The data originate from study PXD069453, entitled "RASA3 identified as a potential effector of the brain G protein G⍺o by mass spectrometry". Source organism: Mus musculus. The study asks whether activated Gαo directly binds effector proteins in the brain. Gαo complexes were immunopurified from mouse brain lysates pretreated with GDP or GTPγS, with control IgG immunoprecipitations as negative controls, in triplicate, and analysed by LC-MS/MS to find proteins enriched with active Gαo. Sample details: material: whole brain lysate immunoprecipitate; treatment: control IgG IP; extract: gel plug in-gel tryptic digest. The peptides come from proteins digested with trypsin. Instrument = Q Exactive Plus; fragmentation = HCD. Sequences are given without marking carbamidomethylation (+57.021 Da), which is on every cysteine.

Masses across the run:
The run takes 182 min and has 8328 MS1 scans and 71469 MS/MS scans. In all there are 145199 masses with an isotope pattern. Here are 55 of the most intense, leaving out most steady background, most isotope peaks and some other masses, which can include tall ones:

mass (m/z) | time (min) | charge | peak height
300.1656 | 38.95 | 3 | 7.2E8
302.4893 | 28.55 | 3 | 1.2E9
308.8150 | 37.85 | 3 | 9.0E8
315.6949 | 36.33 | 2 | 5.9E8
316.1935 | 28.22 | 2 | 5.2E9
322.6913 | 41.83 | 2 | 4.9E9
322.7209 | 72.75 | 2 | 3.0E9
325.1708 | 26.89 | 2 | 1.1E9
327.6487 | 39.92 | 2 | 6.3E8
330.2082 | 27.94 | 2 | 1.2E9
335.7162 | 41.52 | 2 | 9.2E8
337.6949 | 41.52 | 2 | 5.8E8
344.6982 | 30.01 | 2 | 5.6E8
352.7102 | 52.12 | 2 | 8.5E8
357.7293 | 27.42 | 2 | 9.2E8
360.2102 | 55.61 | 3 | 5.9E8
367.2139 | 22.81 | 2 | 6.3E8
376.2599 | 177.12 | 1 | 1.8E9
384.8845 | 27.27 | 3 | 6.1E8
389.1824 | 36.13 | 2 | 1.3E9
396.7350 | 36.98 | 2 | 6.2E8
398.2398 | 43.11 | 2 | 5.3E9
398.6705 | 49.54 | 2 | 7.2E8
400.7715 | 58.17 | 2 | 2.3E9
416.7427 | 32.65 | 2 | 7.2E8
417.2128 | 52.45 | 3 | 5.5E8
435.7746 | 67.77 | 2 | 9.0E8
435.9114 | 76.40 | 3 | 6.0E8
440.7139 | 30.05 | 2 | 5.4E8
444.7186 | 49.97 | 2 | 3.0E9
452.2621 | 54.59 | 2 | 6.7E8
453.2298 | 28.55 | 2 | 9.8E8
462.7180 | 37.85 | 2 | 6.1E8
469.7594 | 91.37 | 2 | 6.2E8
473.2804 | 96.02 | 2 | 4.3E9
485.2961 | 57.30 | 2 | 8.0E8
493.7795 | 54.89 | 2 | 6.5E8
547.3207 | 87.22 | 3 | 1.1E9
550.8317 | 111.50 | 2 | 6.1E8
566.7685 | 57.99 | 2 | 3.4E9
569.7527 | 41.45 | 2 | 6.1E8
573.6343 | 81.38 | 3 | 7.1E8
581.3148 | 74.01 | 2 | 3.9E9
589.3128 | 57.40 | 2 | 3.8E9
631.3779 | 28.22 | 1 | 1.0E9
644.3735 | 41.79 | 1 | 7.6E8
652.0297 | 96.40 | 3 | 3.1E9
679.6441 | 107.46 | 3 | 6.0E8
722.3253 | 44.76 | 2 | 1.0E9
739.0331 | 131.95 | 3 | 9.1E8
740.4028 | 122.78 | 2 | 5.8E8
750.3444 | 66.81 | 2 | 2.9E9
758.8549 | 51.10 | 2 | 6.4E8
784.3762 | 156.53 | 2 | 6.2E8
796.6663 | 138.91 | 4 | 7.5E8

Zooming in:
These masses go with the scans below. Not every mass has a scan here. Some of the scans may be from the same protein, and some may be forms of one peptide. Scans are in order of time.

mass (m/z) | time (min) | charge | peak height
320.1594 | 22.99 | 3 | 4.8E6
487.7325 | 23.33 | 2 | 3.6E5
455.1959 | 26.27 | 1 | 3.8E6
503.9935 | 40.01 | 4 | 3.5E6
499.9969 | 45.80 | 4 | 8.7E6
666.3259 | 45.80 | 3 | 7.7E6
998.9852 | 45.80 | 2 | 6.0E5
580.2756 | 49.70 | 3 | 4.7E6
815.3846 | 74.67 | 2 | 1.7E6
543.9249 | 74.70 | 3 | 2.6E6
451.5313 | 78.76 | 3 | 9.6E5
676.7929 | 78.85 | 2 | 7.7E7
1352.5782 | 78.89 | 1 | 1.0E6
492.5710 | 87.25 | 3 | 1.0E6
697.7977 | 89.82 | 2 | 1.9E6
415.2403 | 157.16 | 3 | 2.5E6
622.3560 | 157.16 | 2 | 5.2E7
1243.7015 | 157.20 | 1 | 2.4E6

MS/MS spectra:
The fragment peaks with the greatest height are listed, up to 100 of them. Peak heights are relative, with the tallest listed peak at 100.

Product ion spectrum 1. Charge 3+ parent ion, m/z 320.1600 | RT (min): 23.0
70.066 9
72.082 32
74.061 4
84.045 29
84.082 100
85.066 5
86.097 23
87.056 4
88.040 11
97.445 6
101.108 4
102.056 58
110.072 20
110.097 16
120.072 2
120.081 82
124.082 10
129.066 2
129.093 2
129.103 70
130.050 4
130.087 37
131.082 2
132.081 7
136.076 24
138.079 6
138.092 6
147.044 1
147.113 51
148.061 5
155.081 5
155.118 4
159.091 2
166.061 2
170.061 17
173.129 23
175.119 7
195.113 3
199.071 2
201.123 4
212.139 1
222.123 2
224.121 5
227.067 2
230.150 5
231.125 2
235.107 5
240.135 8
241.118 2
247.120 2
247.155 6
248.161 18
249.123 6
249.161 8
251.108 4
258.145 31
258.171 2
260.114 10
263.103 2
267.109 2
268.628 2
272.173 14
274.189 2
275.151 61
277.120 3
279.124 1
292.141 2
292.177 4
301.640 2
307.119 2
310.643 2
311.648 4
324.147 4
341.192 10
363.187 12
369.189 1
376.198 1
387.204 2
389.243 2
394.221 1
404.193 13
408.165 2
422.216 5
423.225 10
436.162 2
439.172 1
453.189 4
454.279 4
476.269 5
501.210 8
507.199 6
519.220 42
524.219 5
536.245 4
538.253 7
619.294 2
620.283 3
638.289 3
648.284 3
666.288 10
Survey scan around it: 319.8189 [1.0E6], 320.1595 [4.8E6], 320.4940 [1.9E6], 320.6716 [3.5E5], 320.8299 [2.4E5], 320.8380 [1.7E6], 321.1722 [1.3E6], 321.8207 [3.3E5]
Fragment ions:
- 147.113: y1 +K
- 74.061: y1^2
- 423.225: y3 +FE
- 538.253: y4 +D
- 155.118: b1 +[+26.0157]-K
- 292.177: b2 +H
- 536.245: b4 +ED
- 268.628: b4^2
- 129.103: y1-18
- 130.087: y1-17
- 258.145: y2-18
- 275.151: b2-17
- 138.079: b2-17^2
- 404.193: b3-17
- 519.220: b4-17
- 260.114: b4-17^2
- 666.288: b5-17
- 84.045: imm. E-18
- 84.082: imm. K-17
- 88.040: imm. D
- 101.108: imm. K
- 102.056: imm. E
- 110.072: imm. H
- 120.081: imm. F
Sequences that fit:
* [+26.0157]-KHEDFEK (85%)
Protein: Spectrin alpha chain, non-erythrocytic 1 (Sptan1, P16546)

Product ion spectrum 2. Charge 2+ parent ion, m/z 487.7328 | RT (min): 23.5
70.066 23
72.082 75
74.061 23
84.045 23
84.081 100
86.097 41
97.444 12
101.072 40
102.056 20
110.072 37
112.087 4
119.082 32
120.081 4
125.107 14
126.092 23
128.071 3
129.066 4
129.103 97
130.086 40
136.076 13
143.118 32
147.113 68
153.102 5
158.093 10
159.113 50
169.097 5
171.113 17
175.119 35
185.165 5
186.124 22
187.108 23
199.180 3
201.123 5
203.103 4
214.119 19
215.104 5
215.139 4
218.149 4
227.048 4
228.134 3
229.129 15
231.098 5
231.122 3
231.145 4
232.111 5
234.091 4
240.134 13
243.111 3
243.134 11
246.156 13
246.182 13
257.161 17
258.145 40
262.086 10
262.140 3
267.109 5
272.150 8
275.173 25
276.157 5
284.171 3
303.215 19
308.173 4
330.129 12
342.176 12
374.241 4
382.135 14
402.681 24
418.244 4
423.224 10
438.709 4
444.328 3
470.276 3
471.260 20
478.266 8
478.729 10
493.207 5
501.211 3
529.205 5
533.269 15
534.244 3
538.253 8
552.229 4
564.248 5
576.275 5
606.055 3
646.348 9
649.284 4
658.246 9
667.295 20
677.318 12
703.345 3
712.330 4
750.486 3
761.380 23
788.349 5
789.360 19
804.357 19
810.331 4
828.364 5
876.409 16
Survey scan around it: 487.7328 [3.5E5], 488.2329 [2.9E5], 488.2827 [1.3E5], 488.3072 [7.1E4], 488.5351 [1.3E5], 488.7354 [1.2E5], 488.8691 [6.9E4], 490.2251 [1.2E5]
Against scan 1, this peptide measures about 15.99 Da heavier. Shared peaks include scan 1's y1, y3 and y4. Shifted by that mass: that scan's b1 to 171.113, b2 to 308.173.
Fragment ions:
- 147.113: y1 +K
- 276.157: y2 +E
- 423.224: y3 +F
- 538.253: y4 +D
- 667.295: y5 +E
- 804.357: y6 +H
- 402.681: y6^2
- 171.113: b1 +[+42.0106]-K
- 308.173: b2 +H
- 828.364: b6
- 129.103: y1-18
- 130.086: y1-17
- 258.145: y2-18
- 649.284: y5-18
- 143.118: a1
- 478.729: prec-18^2
- 382.135: internal HED
- 529.205: internal HEDF
- 84.045: imm. E-18
- 84.081: imm. K-17
- 102.056: imm. E
- 110.072: imm. H
- 120.081: imm. F
Sequences that fit:
* [+42.0106]-KHEDFEK (85%)
* K[+42.0106]HEDFEK (5%)
Same sequence; the site is what is uncertain.
Protein: Spectrin alpha chain, non-erythrocytic 1 (Sptan1, P16546)

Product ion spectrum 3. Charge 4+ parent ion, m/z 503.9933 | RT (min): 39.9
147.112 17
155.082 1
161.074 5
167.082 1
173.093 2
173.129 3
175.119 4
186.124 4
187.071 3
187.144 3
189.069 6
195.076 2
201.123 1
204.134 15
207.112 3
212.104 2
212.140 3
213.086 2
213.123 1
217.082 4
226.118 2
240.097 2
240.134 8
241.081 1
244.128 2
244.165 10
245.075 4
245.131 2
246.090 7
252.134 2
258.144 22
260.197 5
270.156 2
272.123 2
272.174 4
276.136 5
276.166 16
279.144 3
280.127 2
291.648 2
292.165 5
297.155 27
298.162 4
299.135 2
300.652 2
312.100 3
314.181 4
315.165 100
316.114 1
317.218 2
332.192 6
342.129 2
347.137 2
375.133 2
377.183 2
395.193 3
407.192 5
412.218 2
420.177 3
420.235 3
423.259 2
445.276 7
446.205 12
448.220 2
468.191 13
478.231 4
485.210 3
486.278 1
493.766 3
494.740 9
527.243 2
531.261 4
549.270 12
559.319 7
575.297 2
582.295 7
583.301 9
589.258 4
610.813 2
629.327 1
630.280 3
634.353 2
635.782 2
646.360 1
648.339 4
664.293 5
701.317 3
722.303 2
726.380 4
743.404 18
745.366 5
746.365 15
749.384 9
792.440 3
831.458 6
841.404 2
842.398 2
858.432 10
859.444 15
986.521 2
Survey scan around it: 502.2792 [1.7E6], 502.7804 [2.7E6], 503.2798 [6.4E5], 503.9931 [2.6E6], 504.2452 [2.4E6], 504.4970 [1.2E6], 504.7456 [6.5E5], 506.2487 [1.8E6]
Fragment ions:
- 147.112: y1 +K
- 204.134: y2 +G
- 332.192: y3 +Q
- 445.276: y4 +L
- 559.319: y5 +N
- 743.404: y7 +PS
- 858.432: y8 +D
- 986.521: y9 +K
- 493.766: y9^2
- 575.297: y10^2 +Y
- 610.813: y11^2 +A
- 276.136: b2 +M[+15.9949]K
- 377.183: b3 +T
- 448.220: b4 +A
- 549.270: b5 +T
- 664.293: b6 +D
- 635.782: b11^2
- 186.124: y2-18
- 314.181: y3-18
- 315.165: y3-17
- 629.327: y6-17
- 726.380: y7-17
- 212.140: b2-64
- 531.261: b5-18
- 299.135: internal PSN
- 316.114: internal DEA
- 407.192: internal YKD
- 412.218: internal PSNL
- 478.231: internal AYKD
Sequences that fit:
* M[+15.9949]KTATDEAYKDPSNLQGK (99%)
Protein: Spectrin alpha chain, non-erythrocytic 1 (Sptan1, P16546)

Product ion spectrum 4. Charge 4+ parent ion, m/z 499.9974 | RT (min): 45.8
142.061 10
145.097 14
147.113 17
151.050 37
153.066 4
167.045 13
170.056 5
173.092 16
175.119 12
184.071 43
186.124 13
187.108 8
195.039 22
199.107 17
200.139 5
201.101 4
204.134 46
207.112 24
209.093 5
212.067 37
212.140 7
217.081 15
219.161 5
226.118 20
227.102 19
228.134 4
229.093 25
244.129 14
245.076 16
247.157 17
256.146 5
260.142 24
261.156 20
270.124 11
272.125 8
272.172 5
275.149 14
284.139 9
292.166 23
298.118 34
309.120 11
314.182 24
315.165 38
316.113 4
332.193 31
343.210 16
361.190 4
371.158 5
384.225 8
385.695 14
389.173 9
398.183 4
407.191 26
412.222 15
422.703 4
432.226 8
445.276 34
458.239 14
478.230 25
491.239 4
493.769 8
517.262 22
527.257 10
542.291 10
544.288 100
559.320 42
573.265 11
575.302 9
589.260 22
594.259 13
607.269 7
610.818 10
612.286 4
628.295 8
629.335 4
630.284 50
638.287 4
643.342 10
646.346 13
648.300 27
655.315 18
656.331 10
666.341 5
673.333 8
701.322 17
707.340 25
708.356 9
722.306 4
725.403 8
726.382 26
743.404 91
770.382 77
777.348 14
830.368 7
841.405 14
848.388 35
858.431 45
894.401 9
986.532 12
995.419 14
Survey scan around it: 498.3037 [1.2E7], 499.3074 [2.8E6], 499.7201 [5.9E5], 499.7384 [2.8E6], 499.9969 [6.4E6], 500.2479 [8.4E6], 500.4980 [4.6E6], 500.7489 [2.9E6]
Against scan 3, this peptide measures about 15.98 Da lighter. Shared peaks include that scan's y4, y5, y7, y8, y9, y9^2, y10^2 and y11^2. Moved by the same mass: that scan's b3 to 361.190, b4 to 432.226, b6 to 648.300.
Fragment ions:
- 147.113: y1 +K
- 204.134: y2 +G
- 332.193: y3 +Q
- 445.276: y4 +L
- 559.320: y5 +N
- 646.346: y6 +S
- 743.404: y7 +P
- 858.431: y8 +D
- 986.532: y9 +K
- 493.769: y9^2
- 575.302: y10^2 +Y
- 610.818: y11^2 +A
- 260.142: b2 +MK
- 361.190: b3 +T
- 432.226: b4 +A
- 648.300: b6 +TD
- 777.348: b7 +E
- 389.173: b7^2
- 848.388: b8 +A
- 186.124: y2-18
- 187.108: y2-17
- 314.182: y3-18
- 315.165: y3-17
- 542.291: y5-17
- 725.403: y7-18
- 726.382: y7-17
- 841.405: y8-17
- 666.341: y12-18^2
- 630.284: b6-18
- 830.368: b8-18
- 316.113: internal DEA
- 407.191: internal YKD
- 412.222: internal PSNL
- 478.230: internal AYKD
Sequences that fit:
* MKTATDEAYKDPSNLQGK (99%)
Protein: Spectrin alpha chain, non-erythrocytic 1 (Sptan1, P16546)

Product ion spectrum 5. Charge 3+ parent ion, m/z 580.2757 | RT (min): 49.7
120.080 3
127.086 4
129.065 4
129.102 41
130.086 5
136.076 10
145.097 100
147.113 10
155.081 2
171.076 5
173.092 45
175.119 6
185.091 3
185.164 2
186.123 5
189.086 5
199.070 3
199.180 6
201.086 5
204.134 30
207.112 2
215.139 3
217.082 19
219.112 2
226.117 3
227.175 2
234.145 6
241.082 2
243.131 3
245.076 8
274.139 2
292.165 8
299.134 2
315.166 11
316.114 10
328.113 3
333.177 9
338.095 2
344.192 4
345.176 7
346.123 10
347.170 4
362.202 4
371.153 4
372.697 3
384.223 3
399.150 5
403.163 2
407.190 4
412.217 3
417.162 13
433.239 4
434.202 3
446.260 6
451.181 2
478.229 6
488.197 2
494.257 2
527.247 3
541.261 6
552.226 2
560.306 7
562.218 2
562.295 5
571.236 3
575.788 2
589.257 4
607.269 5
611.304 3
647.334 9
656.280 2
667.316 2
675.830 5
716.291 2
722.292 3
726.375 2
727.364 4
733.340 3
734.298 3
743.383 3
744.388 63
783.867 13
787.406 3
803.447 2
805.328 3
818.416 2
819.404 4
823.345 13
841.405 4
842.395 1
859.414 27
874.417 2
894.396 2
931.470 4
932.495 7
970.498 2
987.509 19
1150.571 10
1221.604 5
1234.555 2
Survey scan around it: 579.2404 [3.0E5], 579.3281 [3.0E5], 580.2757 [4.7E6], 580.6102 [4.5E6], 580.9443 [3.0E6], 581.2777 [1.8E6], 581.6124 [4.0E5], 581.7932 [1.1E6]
Fragment ions:
- 147.113: y1 +K
- 204.134: y2 +G
- 333.177: y3 +Q[+0.9840]
- 446.260: y4 +L
- 560.306: y5 +N
- 647.334: y6 +S
- 744.388: y7 +P
- 372.697: y7^2
- 859.414: y8 +D
- 987.509: y9 +K
- 494.257: y9^2
- 1150.571: y10 +Y
- 575.788: y10^2
- 1221.604: y11 +A
- 611.304: y11^2
- 675.830: y12^2 +E
- 733.340: y13^2 +D
- 783.867: y14^2 +T
- 173.092: b2 +TA
- 274.139: b3 +T
- 129.102: y1-18
- 130.086: y1-17
- 186.123: y2-18
- 315.166: y6-18^2
- 726.375: y7-18
- 727.364: y7-17
- 841.405: y8-18
- 842.395: y8-17
- 667.316: y12-17^2
- 155.081: b2-18
- 371.153: b4-18
- 571.236: b6-18
- 734.298: b7-18
- 145.097: a2
- 185.091: internal PS
- 189.086: internal TD-28
- 199.070: internal TD-18
- 201.086: internal EA
- 215.139: internal LQ[+0.9840]-28
- 217.082: internal TD
- 243.131: internal LQ[+0.9840]
- 245.076: internal DE
- 292.165: internal YK
- 299.134: internal PSN
- 316.114: internal DEA
- 328.113: internal TDE-18
- 346.123: internal TDE
- 407.190: internal YKD
- 412.217: internal PSNL
- 417.162: internal ATDE
- 478.229: internal AYKD
- 541.261: internal PSNLQ[+0.9840]
- 136.076: imm. Y
Sequences that fit:
* TATDEAYKDPSNLQ[+0.9840]GK (99%)
Protein: Spectrin alpha chain, non-erythrocytic 1 (Sptan1, P16546)

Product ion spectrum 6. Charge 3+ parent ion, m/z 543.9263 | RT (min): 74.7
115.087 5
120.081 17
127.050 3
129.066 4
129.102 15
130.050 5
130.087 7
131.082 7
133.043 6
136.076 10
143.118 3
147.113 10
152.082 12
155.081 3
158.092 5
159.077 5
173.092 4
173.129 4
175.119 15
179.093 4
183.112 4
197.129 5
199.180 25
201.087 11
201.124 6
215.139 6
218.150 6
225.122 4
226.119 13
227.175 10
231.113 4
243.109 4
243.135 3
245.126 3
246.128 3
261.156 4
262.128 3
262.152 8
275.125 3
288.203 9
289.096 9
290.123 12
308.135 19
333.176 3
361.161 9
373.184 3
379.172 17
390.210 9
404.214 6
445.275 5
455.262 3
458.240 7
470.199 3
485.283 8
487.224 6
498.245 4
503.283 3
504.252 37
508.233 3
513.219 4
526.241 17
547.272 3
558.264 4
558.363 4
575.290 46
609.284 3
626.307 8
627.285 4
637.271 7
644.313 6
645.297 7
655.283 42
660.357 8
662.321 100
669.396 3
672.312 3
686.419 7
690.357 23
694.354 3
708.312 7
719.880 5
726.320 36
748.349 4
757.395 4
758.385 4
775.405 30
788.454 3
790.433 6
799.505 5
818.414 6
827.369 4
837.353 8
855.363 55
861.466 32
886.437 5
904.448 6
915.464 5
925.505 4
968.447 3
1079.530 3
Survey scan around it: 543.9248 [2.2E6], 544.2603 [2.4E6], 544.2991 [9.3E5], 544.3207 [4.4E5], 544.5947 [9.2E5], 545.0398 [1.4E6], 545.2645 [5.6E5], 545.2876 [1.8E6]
Fragment ions:
- 175.119: y1 +R
- 262.152: y2 +S
- 390.210: y3 +Q
- 504.252: y4 +N
- 575.290: y5 +A
- 662.321: y6 +S
- 775.405: y7 +L
- 904.448: y8 +E
- 626.307: y11^2 +FEA
- 308.135: b2 +[+42.0106]-HQ
- 379.172: b3 +A
- 526.241: b4 +F
- 655.283: b5 +E
- 726.320: b6 +A
- 855.363: b7 +E
- 968.447: b8 +L
- 158.092: y1-17
- 245.126: y2-17
- 373.184: y3-17
- 487.224: y4-17
- 558.264: y5-17
- 644.313: y6-18
- 645.297: y6-17
- 757.395: y7-18
- 758.385: y7-17
- 886.437: y8-18
- 290.123: b2-18
- 361.161: b3-18
- 508.233: b4-18
- 637.271: b5-18
- 708.312: b6-18
- 837.353: b7-18
- 152.082: a1
- 498.245: a4
- 627.285: a5
- 827.369: a7
- 131.082: internal SA-28
- 159.077: internal SA
- 173.092: internal EA-28
- 173.129: internal LS-28
- 183.112: internal LS-18
- 201.087: internal EA
- 201.124: internal LS
- 215.139: internal EL-28
- 225.122: internal EL-18
- 243.109: internal NQ
- 243.135: internal EL
- 120.081: imm. F
Sequences that fit:
* [+42.0106]-HQAFEAELSANQSR (90%)
Protein: Spectrin alpha chain, non-erythrocytic 1 (Sptan1, P16546)

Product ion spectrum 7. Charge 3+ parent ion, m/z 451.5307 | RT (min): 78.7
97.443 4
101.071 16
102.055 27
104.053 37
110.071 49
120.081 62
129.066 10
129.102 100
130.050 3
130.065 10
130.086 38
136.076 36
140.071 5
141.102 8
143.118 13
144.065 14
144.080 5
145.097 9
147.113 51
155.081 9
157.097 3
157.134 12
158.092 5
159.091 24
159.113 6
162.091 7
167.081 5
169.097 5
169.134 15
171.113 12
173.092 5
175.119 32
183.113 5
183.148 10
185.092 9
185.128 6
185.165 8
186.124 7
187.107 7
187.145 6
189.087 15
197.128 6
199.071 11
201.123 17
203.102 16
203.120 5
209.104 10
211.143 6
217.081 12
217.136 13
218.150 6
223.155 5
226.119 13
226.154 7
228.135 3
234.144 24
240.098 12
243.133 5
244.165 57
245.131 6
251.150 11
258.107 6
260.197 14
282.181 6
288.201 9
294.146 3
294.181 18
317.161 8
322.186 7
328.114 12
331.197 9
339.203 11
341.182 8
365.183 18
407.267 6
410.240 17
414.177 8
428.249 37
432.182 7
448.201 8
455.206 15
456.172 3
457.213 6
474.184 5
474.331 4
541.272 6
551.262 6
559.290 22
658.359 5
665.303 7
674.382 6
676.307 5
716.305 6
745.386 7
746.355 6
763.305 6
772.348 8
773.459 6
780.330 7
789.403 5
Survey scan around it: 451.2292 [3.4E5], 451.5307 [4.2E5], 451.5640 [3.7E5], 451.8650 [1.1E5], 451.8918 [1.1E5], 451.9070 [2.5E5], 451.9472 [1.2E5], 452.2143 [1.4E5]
Fragment ions:
- 147.113: y1 +K
- 234.144: y2 +S
- 365.183: y3 +M
- 551.262: y4 +W
- 665.303: y5 +N
- 780.330: y6 +D
- 217.081: b2 +DT
- 474.184: b4 +EQ
- 129.102: y1-18
- 130.086: y1-17
- 763.305: y6-17
- 199.071: b2-18
- 328.114: b3-18
- 456.172: b4-18
- 189.087: a2
- 101.071: imm. Q
- 102.055: imm. E
- 104.053: imm. M
- 159.091: imm. W
Sequences that fit:
* DTEQVDNWMSK (99%)
Protein: Spectrin alpha chain, non-erythrocytic 1 (Sptan1, P16546)

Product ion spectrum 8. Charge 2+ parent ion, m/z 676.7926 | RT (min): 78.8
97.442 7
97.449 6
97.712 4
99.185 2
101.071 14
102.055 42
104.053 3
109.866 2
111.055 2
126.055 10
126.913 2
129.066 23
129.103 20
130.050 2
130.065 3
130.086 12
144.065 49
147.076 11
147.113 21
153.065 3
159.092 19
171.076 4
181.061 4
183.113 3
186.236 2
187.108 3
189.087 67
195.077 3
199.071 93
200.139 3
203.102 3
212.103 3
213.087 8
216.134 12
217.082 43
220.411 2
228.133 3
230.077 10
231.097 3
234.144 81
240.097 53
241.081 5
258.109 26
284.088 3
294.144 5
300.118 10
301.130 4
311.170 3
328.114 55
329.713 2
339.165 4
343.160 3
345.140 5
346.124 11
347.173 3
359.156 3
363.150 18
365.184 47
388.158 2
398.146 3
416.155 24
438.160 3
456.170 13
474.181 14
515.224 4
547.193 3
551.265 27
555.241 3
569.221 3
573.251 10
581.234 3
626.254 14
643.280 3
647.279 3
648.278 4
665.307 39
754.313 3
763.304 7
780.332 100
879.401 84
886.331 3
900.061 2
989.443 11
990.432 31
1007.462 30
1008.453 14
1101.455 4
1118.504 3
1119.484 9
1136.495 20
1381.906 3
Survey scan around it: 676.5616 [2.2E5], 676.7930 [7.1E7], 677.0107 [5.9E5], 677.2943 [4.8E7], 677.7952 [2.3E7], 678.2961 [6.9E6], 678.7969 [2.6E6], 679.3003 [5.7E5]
The same neutral mass as scan 7, at another charge and at about the same time. Recurring here: that scan's b2, b4, y1, y2, y3, y4, y5 and y6.
Fragment ions:
- 147.113: y1 +K
- 234.144: y2 +S
- 365.184: y3 +M
- 551.265: y4 +W
- 665.307: y5 +N
- 780.332: y6 +D
- 879.401: y7 +V
- 1007.462: y8 +Q
- 1136.495: y9 +E
- 217.082: b2 +DT
- 346.124: b3 +E
- 474.181: b4 +Q
- 573.251: b5 +V
- 129.103: y1-18
- 130.086: y1-17
- 216.134: y2-18
- 347.173: y3-18
- 648.278: y5-17
- 763.304: y6-17
- 989.443: y8-18
- 990.432: y8-17
- 1119.484: y9-17
- 199.071: b2-18
- 328.114: b3-18
- 456.170: b4-18
- 555.241: b5-18
- 189.087: a2
- 200.139: internal QV-28
- 203.102: internal TE-28
- 213.087: internal TE-18
- 228.133: internal QV
- 230.077: internal DN
- 231.097: internal TE
- 240.097: internal EQ-18
- 258.109: internal EQ
- 301.130: internal NW
- 343.160: internal QVD
- 359.156: internal TEQ
- 416.155: internal DNW
- 515.224: internal VDNW
- 547.193: internal DNWM
- 101.071: imm. Q
- 102.055: imm. E
- 104.053: imm. M
- 159.092: imm. W
Sequences that fit:
* DTEQVDNWMSK (99%)
Protein: Spectrin alpha chain, non-erythrocytic 1 (Sptan1, P16546)

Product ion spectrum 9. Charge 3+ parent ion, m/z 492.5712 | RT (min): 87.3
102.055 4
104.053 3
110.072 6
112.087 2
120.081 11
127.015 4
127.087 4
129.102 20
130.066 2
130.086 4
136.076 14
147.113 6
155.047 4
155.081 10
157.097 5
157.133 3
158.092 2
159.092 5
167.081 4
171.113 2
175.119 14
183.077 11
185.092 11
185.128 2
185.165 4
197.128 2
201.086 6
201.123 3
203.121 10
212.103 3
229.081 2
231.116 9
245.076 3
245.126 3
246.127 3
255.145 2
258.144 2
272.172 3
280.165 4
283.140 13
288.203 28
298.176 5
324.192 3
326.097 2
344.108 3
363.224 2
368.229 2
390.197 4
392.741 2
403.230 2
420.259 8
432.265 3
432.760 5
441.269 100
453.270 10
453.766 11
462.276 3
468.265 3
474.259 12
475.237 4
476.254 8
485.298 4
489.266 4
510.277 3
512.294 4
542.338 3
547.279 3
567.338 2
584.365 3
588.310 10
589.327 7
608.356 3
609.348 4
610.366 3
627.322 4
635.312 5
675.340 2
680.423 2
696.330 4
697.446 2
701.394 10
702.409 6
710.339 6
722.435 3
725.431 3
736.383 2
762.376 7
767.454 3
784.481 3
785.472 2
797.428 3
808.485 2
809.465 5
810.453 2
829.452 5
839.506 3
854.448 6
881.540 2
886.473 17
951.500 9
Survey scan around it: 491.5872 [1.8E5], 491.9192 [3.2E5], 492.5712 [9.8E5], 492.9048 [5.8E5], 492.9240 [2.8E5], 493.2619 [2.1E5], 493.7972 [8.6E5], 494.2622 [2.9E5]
Fragment ions:
- 147.113: y1 +K
- 390.197: y3 +NE
- 489.266: y4 +V
- 675.340: y5 +W
- 762.376: y6 +S
- 229.081: b2 +[+26.0157]-DS
- 344.108: b3 +D
- 129.102: y1-18
- 130.086: y1-17
- 258.144: y2-18
- 130.066: y2-17^2
- 326.097: b3-18
- 201.086: a2
- 102.055: imm. E
- 159.092: imm. W
Sequences that fit:
* [+26.0157]-DSDELKSWVNEK (35%)
Protein: Spectrin alpha chain, non-erythrocytic 1 (Sptan1, P16546), if the peptide is right

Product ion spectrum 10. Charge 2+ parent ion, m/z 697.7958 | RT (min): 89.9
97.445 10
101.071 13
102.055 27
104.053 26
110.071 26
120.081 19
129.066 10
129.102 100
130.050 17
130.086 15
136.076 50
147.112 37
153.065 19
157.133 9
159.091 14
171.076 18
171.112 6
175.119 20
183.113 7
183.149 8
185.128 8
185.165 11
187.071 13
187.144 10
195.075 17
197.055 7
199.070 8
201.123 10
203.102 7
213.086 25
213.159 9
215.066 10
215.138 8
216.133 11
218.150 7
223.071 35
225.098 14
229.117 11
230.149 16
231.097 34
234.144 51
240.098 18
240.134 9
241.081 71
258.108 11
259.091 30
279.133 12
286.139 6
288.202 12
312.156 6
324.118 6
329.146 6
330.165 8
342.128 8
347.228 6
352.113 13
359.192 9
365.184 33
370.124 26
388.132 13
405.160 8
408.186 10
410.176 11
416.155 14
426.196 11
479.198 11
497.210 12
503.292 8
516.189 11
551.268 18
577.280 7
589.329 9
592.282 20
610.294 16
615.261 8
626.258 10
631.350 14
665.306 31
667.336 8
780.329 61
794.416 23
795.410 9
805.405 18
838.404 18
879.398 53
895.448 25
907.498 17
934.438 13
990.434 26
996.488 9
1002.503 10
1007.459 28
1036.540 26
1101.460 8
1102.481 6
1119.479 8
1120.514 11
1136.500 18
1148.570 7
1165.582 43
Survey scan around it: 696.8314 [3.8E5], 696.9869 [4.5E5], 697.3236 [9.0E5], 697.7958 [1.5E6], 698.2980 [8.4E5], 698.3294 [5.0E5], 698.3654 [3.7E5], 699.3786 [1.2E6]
Relative to scan 8, this peptide measures about 42.01 Da heavier. The peaks in common include that scan's y2, y3, y4, y5, y6, y7, y8 and y9. Shifted by that mass: that scan's b2 to 259.091, b3 to 388.132, b4 to 516.189, b5 to 615.261.
Fragment ions:
- 147.112: y1 +K
- 234.144: y2 +S
- 365.184: y3 +M
- 551.268: y4 +W
- 665.306: y5 +N
- 780.329: y6 +D
- 879.398: y7 +V
- 1007.459: y8 +Q
- 1136.500: y9 +E
- 259.091: b2 +[+42.0106]-DT
- 388.132: b3 +E
- 516.189: b4 +Q
- 615.261: b5 +V
- 129.102: y1-18
- 130.086: y1-17
- 216.133: y2-18
- 990.434: y8-17
- 1119.479: y9-17
- 241.081: b2-18
- 370.124: b3-18
- 130.050: a1
- 231.097: a2
- 329.146: internal VDN
- 405.160: internal WMS
- 416.155: internal DNW
- 101.071: imm. Q
- 102.055: imm. E
- 104.053: imm. M
- 159.091: imm. W
Sequences that fit:
* [+42.0106]-DTEQVDNWMSK (85%)
Protein: Spectrin alpha chain, non-erythrocytic 1 (Sptan1, P16546)

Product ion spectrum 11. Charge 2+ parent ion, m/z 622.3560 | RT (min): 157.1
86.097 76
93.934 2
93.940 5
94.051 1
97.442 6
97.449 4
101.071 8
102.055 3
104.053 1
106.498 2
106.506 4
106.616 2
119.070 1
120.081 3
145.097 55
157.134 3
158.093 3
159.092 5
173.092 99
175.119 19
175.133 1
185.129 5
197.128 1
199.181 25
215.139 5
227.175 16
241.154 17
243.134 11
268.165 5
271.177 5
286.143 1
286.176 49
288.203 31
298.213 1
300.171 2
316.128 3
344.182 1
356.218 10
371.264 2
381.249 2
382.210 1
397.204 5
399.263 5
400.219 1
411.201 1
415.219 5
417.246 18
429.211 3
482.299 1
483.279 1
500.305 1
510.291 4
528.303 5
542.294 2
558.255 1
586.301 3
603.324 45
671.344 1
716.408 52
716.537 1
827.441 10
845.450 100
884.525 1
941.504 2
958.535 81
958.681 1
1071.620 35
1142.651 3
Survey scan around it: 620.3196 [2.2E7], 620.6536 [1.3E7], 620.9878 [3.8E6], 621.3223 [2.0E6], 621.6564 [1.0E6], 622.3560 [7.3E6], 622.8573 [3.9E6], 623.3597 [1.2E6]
Fragment ions:
- 175.119: y1 +R
- 288.203: y2 +L
- 417.246: y3 +E
- 603.324: y4 +W
- 716.408: y5 +L
- 845.450: y6 +E
- 958.535: y7 +L
- 1071.620: y8 +L
- 1142.651: y9 +A
- 173.092: b2 +TA
- 286.176: b3 +L
- 399.263: b4 +L
- 528.303: b5 +E
- 158.093: y1-17
- 271.177: y2-17
- 400.219: y3-17
- 586.301: y4-17
- 827.441: y6-18
- 941.504: y7-17
- 268.165: b3-18
- 381.249: b4-18
- 510.291: b5-18
- 145.097: a2
- 371.264: a4
- 500.305: a5
- 157.134: internal AL-28
- 185.129: internal AL
- 199.181: internal LL-28
- 215.139: internal LE-28
- 227.175: internal LL
- 243.134: internal LE
- 298.213: internal ALL
- 300.171: internal LW
- 316.128: internal WE
- 356.218: internal LLE
- 411.201: internal ELW-18
- 429.211: internal ELW
- 542.294: internal LELW
- 558.255: internal ELWE
- 86.097: imm. L/I
- 102.055: imm. E
- 159.092: imm. W
Sequences that fit:
* TALLELWELR (99%)
Protein: Spectrin alpha chain, non-erythrocytic 1 (Sptan1, P16546)

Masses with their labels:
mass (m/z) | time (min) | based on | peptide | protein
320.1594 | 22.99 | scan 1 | [+26.0157]-KHEDFEK | Sptan1
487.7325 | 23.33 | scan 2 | [+42.0106]-KHEDFEK (site uncertain) | Sptan1
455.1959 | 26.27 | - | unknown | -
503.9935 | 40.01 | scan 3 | M[+15.9949]KTATDEAYKDPSNLQGK | Sptan1
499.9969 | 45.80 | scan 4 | MKTATDEAYKDPSNLQGK | Sptan1
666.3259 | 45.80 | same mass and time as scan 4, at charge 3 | MKTATDEAYKDPSNLQGK | Sptan1
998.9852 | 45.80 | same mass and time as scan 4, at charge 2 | MKTATDEAYKDPSNLQGK | Sptan1
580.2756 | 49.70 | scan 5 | TATDEAYKDPSNLQ[+0.9840]GK | Sptan1
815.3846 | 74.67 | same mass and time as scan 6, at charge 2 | [+42.0106]-HQAFEAELSANQSR | Sptan1
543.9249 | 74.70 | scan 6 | [+42.0106]-HQAFEAELSANQSR | Sptan1
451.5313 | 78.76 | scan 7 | DTEQVDNWMSK | Sptan1
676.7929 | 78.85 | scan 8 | DTEQVDNWMSK | Sptan1
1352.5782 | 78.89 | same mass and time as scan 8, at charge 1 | DTEQVDNWMSK | Sptan1
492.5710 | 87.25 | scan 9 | [+26.0157]-DSDELKSWVNEK (only a guess) | Sptan1, if the peptide is right
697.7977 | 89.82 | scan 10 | [+42.0106]-DTEQVDNWMSK | Sptan1
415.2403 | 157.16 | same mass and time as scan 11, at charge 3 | TALLELWELR | Sptan1
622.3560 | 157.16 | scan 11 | TALLELWELR | Sptan1
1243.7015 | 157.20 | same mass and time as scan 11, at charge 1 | TALLELWELR | Sptan1

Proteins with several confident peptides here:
- Scans 1, 2, 3, 4, 5, 6, 7, 8, 10 and 11: 6 peptides of Spectrin alpha chain, non-erythrocytic 1 (Sptan1, P16546). These scans cover residues 450-459, 475-485, 508-514, 593-610 and 614-627 of its 2472 residues. Scan 9 may belong here too.